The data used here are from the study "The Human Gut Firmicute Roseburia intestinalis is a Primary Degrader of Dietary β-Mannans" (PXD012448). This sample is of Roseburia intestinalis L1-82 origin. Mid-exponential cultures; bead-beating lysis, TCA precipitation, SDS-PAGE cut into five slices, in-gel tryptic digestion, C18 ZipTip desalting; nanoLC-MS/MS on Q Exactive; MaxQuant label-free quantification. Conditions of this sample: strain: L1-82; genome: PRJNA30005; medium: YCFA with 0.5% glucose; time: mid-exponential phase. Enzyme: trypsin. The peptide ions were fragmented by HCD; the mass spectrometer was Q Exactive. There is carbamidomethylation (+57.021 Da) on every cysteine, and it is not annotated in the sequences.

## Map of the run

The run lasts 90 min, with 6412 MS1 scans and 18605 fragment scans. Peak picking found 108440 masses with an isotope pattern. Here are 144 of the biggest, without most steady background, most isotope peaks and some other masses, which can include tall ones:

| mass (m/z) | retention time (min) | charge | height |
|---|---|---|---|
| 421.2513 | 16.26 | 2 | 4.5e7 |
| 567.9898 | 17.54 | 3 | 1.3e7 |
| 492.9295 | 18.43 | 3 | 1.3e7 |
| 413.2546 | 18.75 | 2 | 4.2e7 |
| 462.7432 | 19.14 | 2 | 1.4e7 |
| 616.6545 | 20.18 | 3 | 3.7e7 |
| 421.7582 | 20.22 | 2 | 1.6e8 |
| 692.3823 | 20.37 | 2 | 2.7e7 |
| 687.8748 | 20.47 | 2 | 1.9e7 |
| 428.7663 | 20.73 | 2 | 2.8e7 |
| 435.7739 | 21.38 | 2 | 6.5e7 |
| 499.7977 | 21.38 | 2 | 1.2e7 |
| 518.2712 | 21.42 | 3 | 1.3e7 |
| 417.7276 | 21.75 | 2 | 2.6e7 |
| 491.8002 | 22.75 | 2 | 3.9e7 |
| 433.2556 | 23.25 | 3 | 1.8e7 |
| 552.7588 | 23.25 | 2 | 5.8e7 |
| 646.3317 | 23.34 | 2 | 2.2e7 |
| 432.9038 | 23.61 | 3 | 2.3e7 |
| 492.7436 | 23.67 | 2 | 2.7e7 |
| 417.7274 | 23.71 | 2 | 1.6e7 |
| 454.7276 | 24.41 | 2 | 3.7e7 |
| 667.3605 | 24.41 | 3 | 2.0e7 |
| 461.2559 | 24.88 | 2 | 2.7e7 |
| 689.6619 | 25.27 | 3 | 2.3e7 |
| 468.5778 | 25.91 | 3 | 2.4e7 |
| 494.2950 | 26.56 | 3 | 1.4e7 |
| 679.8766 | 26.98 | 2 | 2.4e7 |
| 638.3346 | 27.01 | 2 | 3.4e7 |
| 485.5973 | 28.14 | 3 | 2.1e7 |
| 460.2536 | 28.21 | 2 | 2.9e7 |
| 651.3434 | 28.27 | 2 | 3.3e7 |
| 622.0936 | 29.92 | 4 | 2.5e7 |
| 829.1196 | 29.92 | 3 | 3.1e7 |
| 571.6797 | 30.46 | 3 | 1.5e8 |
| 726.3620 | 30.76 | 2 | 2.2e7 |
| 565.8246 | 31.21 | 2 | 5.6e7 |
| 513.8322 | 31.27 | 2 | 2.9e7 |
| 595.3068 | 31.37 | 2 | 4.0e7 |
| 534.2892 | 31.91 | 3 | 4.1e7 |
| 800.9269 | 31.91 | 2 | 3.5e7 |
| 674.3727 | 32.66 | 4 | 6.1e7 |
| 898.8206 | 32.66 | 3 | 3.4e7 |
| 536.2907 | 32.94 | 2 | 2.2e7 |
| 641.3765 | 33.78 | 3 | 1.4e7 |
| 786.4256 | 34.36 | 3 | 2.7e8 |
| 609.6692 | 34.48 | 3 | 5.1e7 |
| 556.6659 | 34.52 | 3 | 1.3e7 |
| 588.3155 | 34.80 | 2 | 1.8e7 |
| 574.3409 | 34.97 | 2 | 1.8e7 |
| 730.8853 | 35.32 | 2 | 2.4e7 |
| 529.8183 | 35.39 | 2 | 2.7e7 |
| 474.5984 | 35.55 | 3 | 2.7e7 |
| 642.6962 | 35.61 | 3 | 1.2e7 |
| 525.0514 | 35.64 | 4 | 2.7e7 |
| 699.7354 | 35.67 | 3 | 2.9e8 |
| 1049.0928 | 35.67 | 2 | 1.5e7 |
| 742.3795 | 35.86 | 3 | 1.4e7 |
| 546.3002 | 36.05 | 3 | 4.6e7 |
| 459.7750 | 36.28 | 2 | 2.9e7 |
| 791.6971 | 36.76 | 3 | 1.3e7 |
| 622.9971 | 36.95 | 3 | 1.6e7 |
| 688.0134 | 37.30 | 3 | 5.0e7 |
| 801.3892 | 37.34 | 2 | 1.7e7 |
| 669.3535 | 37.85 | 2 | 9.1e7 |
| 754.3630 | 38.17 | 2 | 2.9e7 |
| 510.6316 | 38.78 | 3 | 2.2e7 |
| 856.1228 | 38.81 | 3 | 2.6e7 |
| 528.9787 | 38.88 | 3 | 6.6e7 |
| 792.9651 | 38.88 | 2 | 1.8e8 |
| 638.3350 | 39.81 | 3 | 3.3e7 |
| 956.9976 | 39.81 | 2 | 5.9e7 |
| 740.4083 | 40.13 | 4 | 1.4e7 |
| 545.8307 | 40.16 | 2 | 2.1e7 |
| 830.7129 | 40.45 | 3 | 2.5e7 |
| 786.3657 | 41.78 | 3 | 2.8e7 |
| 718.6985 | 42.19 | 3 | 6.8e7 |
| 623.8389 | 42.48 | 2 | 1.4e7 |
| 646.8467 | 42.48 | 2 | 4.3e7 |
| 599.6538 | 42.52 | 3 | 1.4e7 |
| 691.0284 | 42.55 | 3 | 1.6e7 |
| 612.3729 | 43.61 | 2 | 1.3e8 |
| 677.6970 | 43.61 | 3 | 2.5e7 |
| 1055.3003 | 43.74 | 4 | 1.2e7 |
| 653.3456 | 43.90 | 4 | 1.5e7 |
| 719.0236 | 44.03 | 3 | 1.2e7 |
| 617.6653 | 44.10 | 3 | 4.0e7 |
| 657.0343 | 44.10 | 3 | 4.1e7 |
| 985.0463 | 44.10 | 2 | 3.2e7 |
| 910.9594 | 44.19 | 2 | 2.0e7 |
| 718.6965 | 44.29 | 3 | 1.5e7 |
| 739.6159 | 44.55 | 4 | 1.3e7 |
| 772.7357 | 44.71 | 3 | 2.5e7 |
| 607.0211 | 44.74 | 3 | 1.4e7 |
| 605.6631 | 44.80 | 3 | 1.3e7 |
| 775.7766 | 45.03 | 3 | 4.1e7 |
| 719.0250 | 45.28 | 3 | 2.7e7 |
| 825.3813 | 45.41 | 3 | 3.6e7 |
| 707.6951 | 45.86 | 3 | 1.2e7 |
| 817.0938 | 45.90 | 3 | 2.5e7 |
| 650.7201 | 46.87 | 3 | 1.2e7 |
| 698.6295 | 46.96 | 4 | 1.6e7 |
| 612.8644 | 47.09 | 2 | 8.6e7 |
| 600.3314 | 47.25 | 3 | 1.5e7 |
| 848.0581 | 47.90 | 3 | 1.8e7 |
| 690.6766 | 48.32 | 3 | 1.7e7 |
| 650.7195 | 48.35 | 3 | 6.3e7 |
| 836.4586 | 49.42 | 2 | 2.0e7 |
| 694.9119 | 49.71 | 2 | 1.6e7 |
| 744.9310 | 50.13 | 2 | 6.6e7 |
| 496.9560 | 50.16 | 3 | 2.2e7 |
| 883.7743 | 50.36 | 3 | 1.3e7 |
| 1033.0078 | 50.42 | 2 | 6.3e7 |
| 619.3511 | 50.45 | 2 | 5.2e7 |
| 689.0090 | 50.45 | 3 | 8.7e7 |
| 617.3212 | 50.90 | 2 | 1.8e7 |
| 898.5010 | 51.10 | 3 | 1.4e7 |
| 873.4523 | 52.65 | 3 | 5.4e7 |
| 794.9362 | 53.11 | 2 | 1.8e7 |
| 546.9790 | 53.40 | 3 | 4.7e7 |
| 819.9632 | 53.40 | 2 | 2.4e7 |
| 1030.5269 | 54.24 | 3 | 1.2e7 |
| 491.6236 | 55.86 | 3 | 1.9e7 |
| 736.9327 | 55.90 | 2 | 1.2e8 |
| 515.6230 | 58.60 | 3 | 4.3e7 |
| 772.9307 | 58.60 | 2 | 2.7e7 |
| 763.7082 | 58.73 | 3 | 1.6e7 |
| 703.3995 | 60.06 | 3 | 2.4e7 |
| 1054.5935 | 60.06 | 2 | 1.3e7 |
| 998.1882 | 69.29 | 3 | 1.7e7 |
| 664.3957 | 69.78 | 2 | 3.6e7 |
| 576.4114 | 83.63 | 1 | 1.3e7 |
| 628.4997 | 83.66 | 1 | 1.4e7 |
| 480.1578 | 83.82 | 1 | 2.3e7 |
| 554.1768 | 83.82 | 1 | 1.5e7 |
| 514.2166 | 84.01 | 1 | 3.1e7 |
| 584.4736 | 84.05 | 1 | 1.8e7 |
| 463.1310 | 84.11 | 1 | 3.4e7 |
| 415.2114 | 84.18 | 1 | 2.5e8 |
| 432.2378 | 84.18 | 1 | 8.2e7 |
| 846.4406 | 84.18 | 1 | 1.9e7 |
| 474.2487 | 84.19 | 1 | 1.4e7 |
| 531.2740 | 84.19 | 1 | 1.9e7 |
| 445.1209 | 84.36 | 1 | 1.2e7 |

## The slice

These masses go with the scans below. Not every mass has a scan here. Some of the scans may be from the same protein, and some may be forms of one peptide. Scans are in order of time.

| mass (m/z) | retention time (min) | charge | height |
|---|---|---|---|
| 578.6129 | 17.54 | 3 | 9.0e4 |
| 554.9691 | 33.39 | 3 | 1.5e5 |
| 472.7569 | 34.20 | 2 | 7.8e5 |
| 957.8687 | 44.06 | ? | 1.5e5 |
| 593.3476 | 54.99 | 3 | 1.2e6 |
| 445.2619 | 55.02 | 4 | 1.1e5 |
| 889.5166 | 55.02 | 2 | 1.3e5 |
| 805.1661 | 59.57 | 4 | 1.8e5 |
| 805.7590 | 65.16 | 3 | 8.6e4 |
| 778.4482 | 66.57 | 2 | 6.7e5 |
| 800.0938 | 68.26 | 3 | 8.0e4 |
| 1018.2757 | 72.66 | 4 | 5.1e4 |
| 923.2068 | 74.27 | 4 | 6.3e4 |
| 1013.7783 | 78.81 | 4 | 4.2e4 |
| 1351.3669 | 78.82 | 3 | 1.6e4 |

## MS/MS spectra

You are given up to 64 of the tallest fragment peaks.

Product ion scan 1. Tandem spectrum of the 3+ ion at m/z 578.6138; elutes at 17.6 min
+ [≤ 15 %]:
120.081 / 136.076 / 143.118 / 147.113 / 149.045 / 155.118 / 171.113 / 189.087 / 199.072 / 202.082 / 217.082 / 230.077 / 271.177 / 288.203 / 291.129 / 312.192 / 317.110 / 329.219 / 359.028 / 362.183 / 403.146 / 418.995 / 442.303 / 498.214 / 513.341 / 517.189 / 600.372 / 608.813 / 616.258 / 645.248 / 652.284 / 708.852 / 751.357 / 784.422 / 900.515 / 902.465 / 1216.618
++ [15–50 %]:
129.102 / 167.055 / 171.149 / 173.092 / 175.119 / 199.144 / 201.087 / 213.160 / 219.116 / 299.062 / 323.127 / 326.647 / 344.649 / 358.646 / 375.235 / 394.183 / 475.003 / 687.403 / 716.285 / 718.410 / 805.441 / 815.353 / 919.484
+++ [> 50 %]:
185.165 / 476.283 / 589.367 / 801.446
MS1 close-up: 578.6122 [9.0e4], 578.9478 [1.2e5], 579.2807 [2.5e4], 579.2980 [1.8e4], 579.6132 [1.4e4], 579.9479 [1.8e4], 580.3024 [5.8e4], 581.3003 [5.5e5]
Peak identities: 175.119 y1 +R | 288.203 y2 +I | 375.235 y3 +S | 476.283 y4 +T | 589.367 y5 +I | 718.410 y6 +E | 805.441 y7 +S | 919.484 y8 +N | 498.214 b4 | 645.248 b5 +M(ox) | 323.127 b5++ | 716.285 b6 +A | 358.646 b6++ | 815.353 b7 +V | 271.177 y2-NH3 | 902.465 y8-NH3 | 652.284 b6-CH4SO | 751.357 b7-CH4SO | 219.116 a2
Top candidate: M(ox)VNHM(ox)AVNSEITSIR
Match confidence: near certain, 99%
Could also be: none in contention
From: HDOD domain protein (RIL182_01055, C7G6L0)

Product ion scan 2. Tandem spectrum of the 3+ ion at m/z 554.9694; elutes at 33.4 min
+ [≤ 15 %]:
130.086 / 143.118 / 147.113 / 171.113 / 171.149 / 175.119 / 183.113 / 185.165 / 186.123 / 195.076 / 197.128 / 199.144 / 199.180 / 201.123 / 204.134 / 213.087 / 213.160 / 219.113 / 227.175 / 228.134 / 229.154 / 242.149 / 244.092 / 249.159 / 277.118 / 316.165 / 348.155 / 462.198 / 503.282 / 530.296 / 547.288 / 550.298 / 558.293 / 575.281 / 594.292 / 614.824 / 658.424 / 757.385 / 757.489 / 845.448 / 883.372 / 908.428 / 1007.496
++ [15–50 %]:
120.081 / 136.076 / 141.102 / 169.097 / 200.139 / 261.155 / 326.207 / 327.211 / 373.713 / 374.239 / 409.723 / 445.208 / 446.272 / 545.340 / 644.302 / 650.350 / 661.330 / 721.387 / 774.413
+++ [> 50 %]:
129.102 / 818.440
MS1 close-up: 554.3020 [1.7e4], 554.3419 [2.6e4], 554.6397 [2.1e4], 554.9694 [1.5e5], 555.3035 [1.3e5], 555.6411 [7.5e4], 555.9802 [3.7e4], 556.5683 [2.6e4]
Peak identities: 147.113 y1 +K | 204.134 y2 +G | 261.155 y3 +G | 374.239 y4 +L | 503.282 y5 +E | 650.350 y6 +F | 721.387 y7 +A | 818.440 y8 +P | 409.723 y8++ | 200.139 b2 +AK | 547.288 b5 +FAE | 661.330 b6 +N | 774.413 b7 +L | 845.448 b8 +A | 129.102 y1-H2O | 130.086 y1-NH3 | 186.123 y2-H2O | 183.113 b2-NH3 | 644.302 b6-NH3 | 757.385 b7-NH3 | 141.102 int. AP-CO | 143.118 int. LG-CO | 169.097 int. AP | 171.113 int. LG | 219.113 int. FA | 228.134 int. NL | 244.092 int. EN | 277.118 int. FE | 316.165 int. PAF | 348.155 int. FAE | 445.208 int. PAFE | 462.198 int. FAEN | 558.293 int. PAFEL | 120.081 Imm-F
Top candidate: AKFAENLAPAFELGGK
Match confidence: near certain, 99%
Could also be: none in contention
From: HDOD domain protein (RIL182_01055, C7G6L0)
Probably co-isolated: M(ox)AGLHPDAVVLVATVR [z=3] - 175.119 y1 | 446.272 y4 | 545.340 y5 | 658.424 y6 | 757.489 y7 | 908.428 b9 | 1007.496 b10

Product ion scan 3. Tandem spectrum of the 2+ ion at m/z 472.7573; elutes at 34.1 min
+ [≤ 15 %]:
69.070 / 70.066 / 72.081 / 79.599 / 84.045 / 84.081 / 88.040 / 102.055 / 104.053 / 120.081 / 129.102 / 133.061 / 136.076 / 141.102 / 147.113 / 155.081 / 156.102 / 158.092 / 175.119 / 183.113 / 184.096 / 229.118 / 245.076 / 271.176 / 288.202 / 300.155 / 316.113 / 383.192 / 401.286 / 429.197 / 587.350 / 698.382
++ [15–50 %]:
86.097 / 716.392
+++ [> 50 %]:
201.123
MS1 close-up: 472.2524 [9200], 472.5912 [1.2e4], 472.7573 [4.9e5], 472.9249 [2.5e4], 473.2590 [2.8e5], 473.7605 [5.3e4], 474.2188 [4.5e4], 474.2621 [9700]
Peak identities: 175.119 y1 +R | 288.202 y2 +I | 401.286 y3 +L | 587.350 y5 +DA | 716.392 y6 +E | 229.118 b2 +DI | 158.092 y1-NH3 | 271.176 y2-NH3 | 698.382 y6-H2O | 88.040 a1 | 201.123 a2 | 245.076 int. ED | 300.155 int. DAL | 316.113 int. EDA | 429.197 int. IEDA | 84.045 Imm-E-H2O | 86.097 Imm-L/I | 102.055 Imm-E
Top candidate: DIEDALIR
Match confidence: near certain, 99%
Could also be: none in contention
From: HDOD domain protein (RIL182_01055, C7G6L0)

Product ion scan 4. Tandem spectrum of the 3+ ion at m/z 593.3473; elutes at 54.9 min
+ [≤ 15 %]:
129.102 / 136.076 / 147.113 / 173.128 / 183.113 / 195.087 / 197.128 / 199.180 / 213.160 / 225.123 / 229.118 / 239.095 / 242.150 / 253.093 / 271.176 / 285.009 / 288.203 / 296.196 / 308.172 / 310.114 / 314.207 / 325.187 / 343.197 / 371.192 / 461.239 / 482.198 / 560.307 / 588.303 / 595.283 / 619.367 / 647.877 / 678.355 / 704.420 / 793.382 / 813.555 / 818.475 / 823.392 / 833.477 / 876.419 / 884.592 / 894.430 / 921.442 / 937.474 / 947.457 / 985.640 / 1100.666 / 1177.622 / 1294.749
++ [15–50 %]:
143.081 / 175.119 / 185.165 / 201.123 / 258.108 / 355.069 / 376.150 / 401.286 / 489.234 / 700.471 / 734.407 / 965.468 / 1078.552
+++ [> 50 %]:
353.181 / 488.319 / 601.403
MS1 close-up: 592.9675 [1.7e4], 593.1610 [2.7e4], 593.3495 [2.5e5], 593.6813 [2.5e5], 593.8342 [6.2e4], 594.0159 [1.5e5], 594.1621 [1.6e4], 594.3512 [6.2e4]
Peak identities: 175.119 y1 +R | 288.203 y2 +L | 401.286 y3 +L | 488.319 y4 +S | 601.403 y5 +I | 700.471 y6 +V | 813.555 y7 +L | 884.592 y8 +A | 985.640 y9 +T | 1100.666 y10 +D | 619.367 y11++ +H | 1294.749 y12 +G | 647.877 y12++ | 704.420 y13++ +I | 818.475 y15++ +DI | 143.081 b2 +AA | 258.108 b3 +D | 371.192 b4 +I | 678.355 b7 +IGH | 793.382 b8 +D | 894.430 b9 +T | 965.468 b10 +A | 1078.552 b11 +L | 1177.622 b12 +V | 271.176 y2-NH3 | 353.181 b4-H2O | 876.419 b9-H2O | 947.457 b10-H2O | 343.197 a4 | 937.474 a10 | 173.128 int. IS-CO | 183.113 int. IS-H2O | 185.165 int. LV-CO | 195.087 int. GH | 201.123 int. IS | 213.160 int. LV | 229.118 int. DI | 253.093 int. HD | 296.196 int. ISL-H2O | 308.172 int. IGH | 310.114 int. GHD | 314.207 int. ISL
Top candidate: AADIIGHDTALVISLLR
Match confidence: near certain, 99%
Could also be: none in contention
From: HDOD domain protein (RIL182_01055, C7G6L0)

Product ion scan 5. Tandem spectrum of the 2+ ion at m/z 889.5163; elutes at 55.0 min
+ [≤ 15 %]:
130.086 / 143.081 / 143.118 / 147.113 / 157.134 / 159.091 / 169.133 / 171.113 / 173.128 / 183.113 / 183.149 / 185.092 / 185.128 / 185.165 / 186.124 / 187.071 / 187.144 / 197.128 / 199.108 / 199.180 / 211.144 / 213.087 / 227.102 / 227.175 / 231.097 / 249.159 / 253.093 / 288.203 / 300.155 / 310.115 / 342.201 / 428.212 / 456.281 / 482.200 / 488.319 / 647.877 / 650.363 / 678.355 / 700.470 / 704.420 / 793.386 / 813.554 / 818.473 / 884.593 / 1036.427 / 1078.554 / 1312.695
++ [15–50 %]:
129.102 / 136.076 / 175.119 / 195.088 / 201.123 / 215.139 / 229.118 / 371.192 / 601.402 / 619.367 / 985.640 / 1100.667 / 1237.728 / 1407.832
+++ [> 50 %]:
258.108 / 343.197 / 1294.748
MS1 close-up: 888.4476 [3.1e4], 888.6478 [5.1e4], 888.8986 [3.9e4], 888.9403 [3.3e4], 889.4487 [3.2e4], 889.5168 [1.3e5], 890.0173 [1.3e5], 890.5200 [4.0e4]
Same neutral mass as scan 4, in a different charge state and at about the same time. Shared peaks include that scan's y8, y9, y10, y11++, y12, y12++, y13++ and y15++.
Peak identities: 175.119 y1 +R | 288.203 y2 +L | 488.319 y4 +SL | 601.402 y5 +I | 700.470 y6 +V | 813.554 y7 +L | 884.593 y8 +A | 985.640 y9 +T | 1100.667 y10 +D | 1237.728 y11 +H | 619.367 y11++ | 1294.748 y12 +G | 647.877 y12++ | 1407.832 y13 +I | 704.420 y13++ | 818.473 y15++ +DI | 143.081 b2 +AA | 258.108 b3 +D | 371.192 b4 +I | 678.355 b7 +IGH | 793.386 b8 +D | 1078.554 b11 +TAL | 343.197 a4 | 650.363 a7 | 143.118 int. IG-CO | 157.134 int. AL-CO | 171.113 int. IG | 173.128 int. IS-CO | 183.113 int. IS-H2O | 185.128 int. AL | 187.071 int. AD | 195.088 int. GH | 199.180 int. II-CO | 201.123 int. IS | 227.175 int. II | 229.118 int. DI | 253.093 int. HD | 300.155 int. ADI | 310.115 int. GHD | 342.201 int. DII
Top candidate: AADIIGHDTALVISLLR
Match confidence: near certain, 99%
Could also be: none in contention
From: HDOD domain protein (RIL182_01055, C7G6L0)

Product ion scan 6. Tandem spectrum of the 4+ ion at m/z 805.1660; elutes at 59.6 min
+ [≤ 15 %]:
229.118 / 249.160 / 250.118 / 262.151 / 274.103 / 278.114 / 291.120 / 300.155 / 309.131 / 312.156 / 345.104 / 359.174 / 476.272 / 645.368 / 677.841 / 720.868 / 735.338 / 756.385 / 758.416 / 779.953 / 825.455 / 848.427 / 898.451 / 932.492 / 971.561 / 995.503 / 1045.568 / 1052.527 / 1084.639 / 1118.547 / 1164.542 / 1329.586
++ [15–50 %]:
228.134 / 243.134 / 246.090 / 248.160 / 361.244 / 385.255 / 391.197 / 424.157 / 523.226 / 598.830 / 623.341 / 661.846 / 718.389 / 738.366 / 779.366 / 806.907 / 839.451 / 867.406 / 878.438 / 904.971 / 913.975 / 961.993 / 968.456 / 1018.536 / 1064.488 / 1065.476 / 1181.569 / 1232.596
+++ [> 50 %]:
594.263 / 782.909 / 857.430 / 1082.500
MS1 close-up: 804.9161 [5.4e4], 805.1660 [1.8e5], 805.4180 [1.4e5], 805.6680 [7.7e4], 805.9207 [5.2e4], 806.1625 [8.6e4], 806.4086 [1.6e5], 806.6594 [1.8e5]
Peak identities: 248.160 y2 +TK | 361.244 y3 +L | 476.272 y4 +D | 623.341 y5 +F | 738.366 y6 +D | 867.406 y7 +E | 968.456 y8 +T | 1082.500 y9 +N | 1181.569 y10 +V | 309.131 b3 +GNH | 424.157 b4 +D | 523.226 b5 +V | 594.263 b6 +A | 932.492 b9 +PLK | 661.846 b12++ +INY | 718.389 b13++ +I | 782.909 b14++ +E | 839.451 b15++ +L | 904.971 b16++ +M | 961.993 b17++ +N | 1018.536 b18++ +L | 1064.488 y9-H2O | 1065.476 y9-NH3 | 1164.542 y10-NH3 | 291.120 b3-H2O | 228.134 int. IN | 229.118 int. DL | 243.134 int. IE | 246.090 int. MN | 250.118 int. NY-CO | 278.114 int. NY | 359.174 int. LMN | 391.197 int. INY
Top candidate: GNHDVAPLKINYIELMNLVNTEDFDLTK via the M+1 peak
Match confidence: near certain, 99%
Could also be: none in contention
From: HDOD domain protein (RIL182_01055, C7G6L0)

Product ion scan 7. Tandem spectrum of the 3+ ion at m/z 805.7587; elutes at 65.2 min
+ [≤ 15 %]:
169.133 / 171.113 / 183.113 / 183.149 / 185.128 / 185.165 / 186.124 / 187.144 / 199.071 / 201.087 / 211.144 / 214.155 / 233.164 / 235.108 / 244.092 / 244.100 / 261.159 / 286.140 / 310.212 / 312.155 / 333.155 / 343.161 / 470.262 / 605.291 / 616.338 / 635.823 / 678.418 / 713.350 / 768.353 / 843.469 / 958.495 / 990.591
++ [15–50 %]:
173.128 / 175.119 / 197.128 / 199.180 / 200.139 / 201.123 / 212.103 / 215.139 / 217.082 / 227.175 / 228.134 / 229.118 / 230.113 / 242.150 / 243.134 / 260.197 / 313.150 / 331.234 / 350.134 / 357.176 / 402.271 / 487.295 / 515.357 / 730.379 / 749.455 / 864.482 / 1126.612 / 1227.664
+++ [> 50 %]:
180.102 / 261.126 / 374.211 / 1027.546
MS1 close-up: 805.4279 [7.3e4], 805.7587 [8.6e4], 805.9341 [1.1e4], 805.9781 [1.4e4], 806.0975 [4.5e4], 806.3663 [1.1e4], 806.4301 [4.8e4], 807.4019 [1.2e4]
Peak identities: 260.197 y2 +LK | 331.234 y3 +A | 402.271 y4 +A | 515.357 y5 +I | 678.418 y6 +Y | 749.455 y7 +A | 864.482 y8 +D | 1027.546 y9 +Y | 1126.612 y10 +V | 1227.664 y11 +T | 261.126 b2 +LM(ox) | 374.211 b3 +I | 487.295 b4 +L | 616.338 b5 +E | 730.379 b6 +N | 843.469 b7 +L | 958.495 b8 +D | 197.128 b2-CH4SO | 310.212 b3-CH4SO | 713.350 b6-NH3 | 173.128 int. TV-CO | 183.113 int. TV-H2O | 185.128 int. IA | 199.071 int. DT-H2O | 199.180 int. IL-CO | 200.139 int. NL-CO | 201.123 int. TV | 212.103 int. TQ-H2O | 215.139 int. LE-CO | 217.082 int. DT | 227.175 int. IL | 228.134 int. NL | 229.118 int. LD | 230.113 int. TQ | 235.108 int. AY | 243.134 int. LE | 244.092 int. EN | 343.161 int. NLD | 350.134 int. YDA | 357.176 int. LEN | 470.262 int. ILEN
Top candidate: LM(ox)ILENLDTQTVYDAYIAALK via the M+1 peak
Match confidence: near certain, 99%
Could also be: none in contention
From: HDOD domain protein (RIL182_01055, C7G6L0)

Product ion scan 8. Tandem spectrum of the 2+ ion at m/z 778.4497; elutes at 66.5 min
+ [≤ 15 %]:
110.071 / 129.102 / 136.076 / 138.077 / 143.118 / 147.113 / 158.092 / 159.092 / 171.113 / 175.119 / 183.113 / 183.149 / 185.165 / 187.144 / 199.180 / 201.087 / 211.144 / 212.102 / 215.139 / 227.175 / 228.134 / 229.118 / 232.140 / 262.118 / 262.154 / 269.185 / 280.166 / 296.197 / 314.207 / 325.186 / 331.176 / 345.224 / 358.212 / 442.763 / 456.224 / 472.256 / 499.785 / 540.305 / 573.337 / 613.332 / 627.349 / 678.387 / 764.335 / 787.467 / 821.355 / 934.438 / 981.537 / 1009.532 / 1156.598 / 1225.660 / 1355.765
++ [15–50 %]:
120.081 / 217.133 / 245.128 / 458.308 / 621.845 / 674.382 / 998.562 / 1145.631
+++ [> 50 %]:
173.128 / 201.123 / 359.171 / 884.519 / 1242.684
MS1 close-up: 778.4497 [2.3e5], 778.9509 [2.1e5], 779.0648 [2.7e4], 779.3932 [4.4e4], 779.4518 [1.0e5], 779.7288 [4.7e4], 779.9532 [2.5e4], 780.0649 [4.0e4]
Peak identities: 175.119 y1 +R | 232.140 y2 +G | 345.224 y3 +L | 458.308 y4 +L | 573.337 y5 +D | 674.382 y6 +T | 787.467 y7 +I | 884.519 y8 +P | 442.763 y8++ | 998.562 y9 +N | 499.785 y9++ | 1145.631 y10 +F | 1242.684 y11 +P | 621.845 y11++ | 1355.765 y12 +L | 678.387 y12++ | 201.123 b2 +SI | 314.207 b3 +L | 158.092 y1-NH3 | 981.537 y9-NH3 | 1225.660 y11-NH3 | 613.332 y11-NH3++ | 183.113 b2-H2O | 296.197 b3-H2O | 173.128 a2 | 143.118 int. LG-CO | 171.113 int. LG | 183.149 int. LP-CO | 187.144 int. IT-CO | 199.180 int. IL-CO | 211.144 int. LP | 212.102 int. NP | 215.139 int. IT | 217.133 int. PF-CO | 227.175 int. IL | 229.118 int. DL | 245.128 int. PF | 262.118 int. FN | 325.186 int. NPI | 358.212 int. LPF | 359.171 int. PFN | 456.224 int. PFNP | 472.256 int. LPFN | 540.305 int. PITDL | 120.081 Imm-F
Top candidate: SILPFNPITDLLGR
Match confidence: near certain, 99%
Could also be: none in contention
From: Demethylrebeccamycin-D-glucose O-methyltransferase (rebM, C7GHK6)

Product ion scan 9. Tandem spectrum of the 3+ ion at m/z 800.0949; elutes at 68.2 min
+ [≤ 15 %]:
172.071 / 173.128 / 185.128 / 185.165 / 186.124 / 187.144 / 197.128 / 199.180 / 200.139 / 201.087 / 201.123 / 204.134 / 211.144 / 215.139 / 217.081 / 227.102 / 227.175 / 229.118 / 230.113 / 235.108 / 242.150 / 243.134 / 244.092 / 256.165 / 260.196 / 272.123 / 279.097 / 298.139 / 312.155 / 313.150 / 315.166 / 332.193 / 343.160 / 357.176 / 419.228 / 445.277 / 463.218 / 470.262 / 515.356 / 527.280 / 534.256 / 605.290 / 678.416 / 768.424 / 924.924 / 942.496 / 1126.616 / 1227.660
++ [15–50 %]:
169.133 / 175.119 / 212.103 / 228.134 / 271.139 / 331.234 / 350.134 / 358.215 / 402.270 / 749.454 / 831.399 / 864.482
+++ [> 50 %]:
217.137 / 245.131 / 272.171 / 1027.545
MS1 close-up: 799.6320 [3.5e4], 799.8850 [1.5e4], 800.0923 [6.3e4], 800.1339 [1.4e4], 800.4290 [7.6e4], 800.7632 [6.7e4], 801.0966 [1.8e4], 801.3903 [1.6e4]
Peak identities: 260.196 y2 +LK | 331.234 y3 +A | 402.270 y4 +A | 515.356 y5 +I | 678.416 y6 +Y | 749.454 y7 +A | 864.482 y8 +D | 1027.545 y9 +Y | 1126.616 y10 +V | 1227.660 y11 +T | 245.131 b2 +LM | 358.215 b3 +I | 942.496 b8 | 217.137 a2 | 256.165 int. IAA | 343.160 int. NLD | 350.134 int. YDA | 357.176 int. LEN | 419.228 int. AYIA | 463.218 int. DAYI | 470.262 int. ILEN
Top candidate: LMILENLDTQTVYDAYIAALK
Match confidence: near certain, 99%
Could also be: none in contention
From: HDOD domain protein (RIL182_01055, C7G6L0)

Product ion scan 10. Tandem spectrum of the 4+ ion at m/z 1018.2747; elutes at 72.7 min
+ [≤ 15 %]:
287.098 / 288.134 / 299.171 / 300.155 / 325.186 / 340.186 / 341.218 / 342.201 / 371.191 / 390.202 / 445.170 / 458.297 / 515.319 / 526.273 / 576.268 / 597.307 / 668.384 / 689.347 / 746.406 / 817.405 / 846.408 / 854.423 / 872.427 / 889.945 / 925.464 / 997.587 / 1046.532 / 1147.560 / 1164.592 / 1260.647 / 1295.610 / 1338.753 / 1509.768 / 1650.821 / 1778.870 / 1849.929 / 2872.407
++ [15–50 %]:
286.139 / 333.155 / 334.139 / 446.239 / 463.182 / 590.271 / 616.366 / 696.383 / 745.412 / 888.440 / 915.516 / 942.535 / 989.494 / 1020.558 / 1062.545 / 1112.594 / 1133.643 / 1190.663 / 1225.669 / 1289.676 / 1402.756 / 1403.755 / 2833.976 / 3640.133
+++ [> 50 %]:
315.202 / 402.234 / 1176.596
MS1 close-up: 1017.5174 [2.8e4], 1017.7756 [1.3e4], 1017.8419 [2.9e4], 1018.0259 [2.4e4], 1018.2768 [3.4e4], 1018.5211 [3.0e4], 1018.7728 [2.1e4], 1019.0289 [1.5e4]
Peak identities: 315.202 y3 +PAK | 402.234 y4 +S | 515.319 y5 +L | 616.366 y6 +T | 745.412 y7 +E | 915.516 y9 +GL | 1062.545 y10 +M(ox) | 1176.596 y11 +N | 1289.676 y12 +L | 1402.756 y13 +I | 333.155 b3 +ANF | 446.239 b4 +L | 696.383 b6 +LH | 1020.558 b9 +PNL | 1133.643 b10 +L | 1190.663 b11 +G | 1650.821 b16 | 854.423 b17++ +G | 1778.870 b18 +A | 889.945 b18++ | 1849.929 b19 +A | 925.464 b19++ | 989.494 b20++ +Q | 1112.594 y11-CH4SO | 1225.669 y12-CH4SO | 1338.753 y13-CH4SO | 340.186 b6-NH3++ | 1403.755 b14-H2O | 817.405 b16-NH3++ | 668.384 a6 | 287.098 int. NDG | 300.155 int. IEG | 325.186 int. PNL | 334.139 int. EGF | 341.218 int. NLL | 371.191 int. QIE | 390.202 int. FEL | 463.182 int. EGFE
Top candidate: ANFLLHPNLLGSGSNDGAAQIEGFELILNM(ox)GLETLSPAK via the M+2 peak
Match confidence: very likely, 95%
Could also be: ANFLLHPNLLGSGSNDGAAQ(deam)IEGFELILNM(ox)GLETLSPAK via the M+1 peak (long shot, 5%)
From: HDOD domain protein (RIL182_01055, C7G6L0)

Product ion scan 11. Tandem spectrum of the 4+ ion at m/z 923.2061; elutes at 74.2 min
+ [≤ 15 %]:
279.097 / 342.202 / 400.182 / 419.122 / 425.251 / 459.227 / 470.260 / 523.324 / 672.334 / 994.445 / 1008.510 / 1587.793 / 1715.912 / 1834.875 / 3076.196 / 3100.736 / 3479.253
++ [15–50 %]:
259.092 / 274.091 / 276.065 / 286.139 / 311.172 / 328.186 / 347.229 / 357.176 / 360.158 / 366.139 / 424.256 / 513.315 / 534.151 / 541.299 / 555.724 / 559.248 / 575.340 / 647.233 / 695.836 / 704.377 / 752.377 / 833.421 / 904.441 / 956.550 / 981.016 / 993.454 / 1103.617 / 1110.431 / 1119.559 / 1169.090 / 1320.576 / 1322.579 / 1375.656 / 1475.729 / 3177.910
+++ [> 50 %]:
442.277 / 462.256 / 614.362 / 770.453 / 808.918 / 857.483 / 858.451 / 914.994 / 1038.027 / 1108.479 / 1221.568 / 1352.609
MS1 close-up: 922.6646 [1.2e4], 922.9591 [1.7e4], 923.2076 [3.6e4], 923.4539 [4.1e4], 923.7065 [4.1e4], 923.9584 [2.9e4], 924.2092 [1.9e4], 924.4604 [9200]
Peak identities: 347.229 y3 +ISK | 462.256 y4 +D | 575.340 y5 +I | 704.377 y6 +E | 833.421 y7 +E | 993.454 y8 +C | 1108.479 y9 +D | 1221.568 y10 +L | 1352.609 y11 +M | 695.836 b12++ | 752.377 b13++ +L | 808.918 b14++ +L | 1715.912 b15 +V | 858.451 b15++ | 914.994 b16++ +L | 1038.027 b18++ +MD | 1119.559 b19++ +Y | 1169.090 b20++ +V | 259.092 int. EE | 276.065 int. DC | 279.097 int. DY | 342.202 int. DLL | 360.158 int. LMD | 419.122 int. CEE | 459.227 int. VLMD | 534.151 int. DCEE
Top candidate: KLPVSSYEAYHDLLVLMDYVMLDCEEIDISK via the M+1 peak
Match confidence: near certain, 99%
Could also be: none in contention
From: HDOD domain protein (RIL182_01055, C7G6L0)

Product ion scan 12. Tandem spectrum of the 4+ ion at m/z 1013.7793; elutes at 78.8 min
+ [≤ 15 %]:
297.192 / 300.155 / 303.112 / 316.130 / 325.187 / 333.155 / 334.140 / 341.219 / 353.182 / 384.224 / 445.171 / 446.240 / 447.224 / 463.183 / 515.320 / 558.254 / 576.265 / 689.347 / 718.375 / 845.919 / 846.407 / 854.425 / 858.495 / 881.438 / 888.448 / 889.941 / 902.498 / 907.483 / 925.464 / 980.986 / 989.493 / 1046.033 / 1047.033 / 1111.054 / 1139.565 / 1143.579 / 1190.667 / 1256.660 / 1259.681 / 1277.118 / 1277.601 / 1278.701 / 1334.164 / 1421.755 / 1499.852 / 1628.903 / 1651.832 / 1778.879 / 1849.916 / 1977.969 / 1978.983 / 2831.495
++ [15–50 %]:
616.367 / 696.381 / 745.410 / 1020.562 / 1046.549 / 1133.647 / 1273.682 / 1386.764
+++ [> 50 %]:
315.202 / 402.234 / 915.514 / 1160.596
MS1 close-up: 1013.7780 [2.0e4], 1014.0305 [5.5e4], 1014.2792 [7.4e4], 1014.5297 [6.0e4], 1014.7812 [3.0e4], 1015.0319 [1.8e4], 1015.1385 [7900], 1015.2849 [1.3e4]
Peak identities: 315.202 y3 +PAK | 402.234 y4 +S | 515.320 y5 +L | 616.367 y6 +T | 745.410 y7 +E | 858.495 y8 +L | 915.514 y9 +G | 1046.549 y10 +M | 1160.596 y11 +N | 1273.682 y12 +L | 1386.764 y13 +I | 1499.852 y14 +L | 1628.903 y15 +E | 333.155 b3 +ANF | 446.240 b4 +L | 696.381 b6 +LH | 907.483 b8 +PN | 1020.562 b9 +L | 1133.647 b10 +L | 1190.667 b11 +G | 1421.755 b14 +SGS | 854.425 b17++ +NDG | 1778.879 b18 +A | 889.941 b18++ | 1849.916 b19 +A | 925.464 b19++ | 1977.969 b20 +Q | 989.493 b20++ | 1046.033 b21++ +I | 1277.118 b25++ | 297.192 y3-H2O | 384.224 y4-H2O | 1143.579 y11-NH3 | 1256.660 y12-NH3 | 316.130 b3-NH3 | 1259.681 b12-H2O | 845.919 b17-NH3++ | 881.438 b18-NH3++ | 980.986 b20-NH3++ | 300.155 int. IEG | 303.112 int. NMG | 325.187 int. PNL | 334.140 int. EGF | 341.219 int. NLL | 447.224 int. IEGF | 463.183 int. EGFE | 1978.983 b20 M+1
Top candidate: ANFLLHPNLLGSGSNDGAAQIEGFELILNMGLETLSPAK
Match confidence: near certain, 99%
Could also be: none in contention
From: HDOD domain protein (RIL182_01055, C7G6L0)

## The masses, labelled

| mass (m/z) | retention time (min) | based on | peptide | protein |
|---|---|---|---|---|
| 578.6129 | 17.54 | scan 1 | M(ox)VNHM(ox)AVNSEITSIR | HDOD domain protein (C7G6L0) |
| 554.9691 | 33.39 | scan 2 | AKFAENLAPAFELGGK | HDOD domain protein (C7G6L0) |
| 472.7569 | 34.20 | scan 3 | DIEDALIR | HDOD domain protein (C7G6L0) |
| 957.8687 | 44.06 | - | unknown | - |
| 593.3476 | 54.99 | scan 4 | AADIIGHDTALVISLLR | HDOD domain protein (C7G6L0) |
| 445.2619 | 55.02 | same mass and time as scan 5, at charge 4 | AADIIGHDTALVISLLR | HDOD domain protein (C7G6L0) |
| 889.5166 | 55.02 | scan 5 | AADIIGHDTALVISLLR | HDOD domain protein (C7G6L0) |
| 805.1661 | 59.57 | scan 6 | GNHDVAPLKINYIELMNLVNTEDFDLTK via the M+1 peak | HDOD domain protein (C7G6L0) |
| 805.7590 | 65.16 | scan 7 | LM(ox)ILENLDTQTVYDAYIAALK via the M+1 peak | HDOD domain protein (C7G6L0) |
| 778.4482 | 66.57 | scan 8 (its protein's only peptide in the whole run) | SILPFNPITDLLGR | rebM (rests on one peptide) |
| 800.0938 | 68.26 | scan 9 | LMILENLDTQTVYDAYIAALK | HDOD domain protein (C7G6L0) |
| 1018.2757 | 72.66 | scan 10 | ANFLLHPNLLGSGSNDGAAQIEGFELILNM(ox)GLETLSPAK via the M+2 peak | HDOD domain protein (C7G6L0) |
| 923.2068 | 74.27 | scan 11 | KLPVSSYEAYHDLLVLMDYVMLDCEEIDISK via the M+1 peak | HDOD domain protein (C7G6L0) |
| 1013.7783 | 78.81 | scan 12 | ANFLLHPNLLGSGSNDGAAQIEGFELILNMGLETLSPAK | HDOD domain protein (C7G6L0) |
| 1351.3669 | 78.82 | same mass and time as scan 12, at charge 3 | ANFLLHPNLLGSGSNDGAAQIEGFELILNMGLETLSPAK | HDOD domain protein (C7G6L0) |

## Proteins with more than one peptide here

- Scans 1, 2, 3, 4, 5, 6, 7, 9, 10, 11 and 12: 8 peptides of HDOD domain protein (RIL182_01055, C7G6L0). These scans cover residues 25-63, 121-151, 200-259, 298-313, 346-353 and 379-399 of its 411 residues.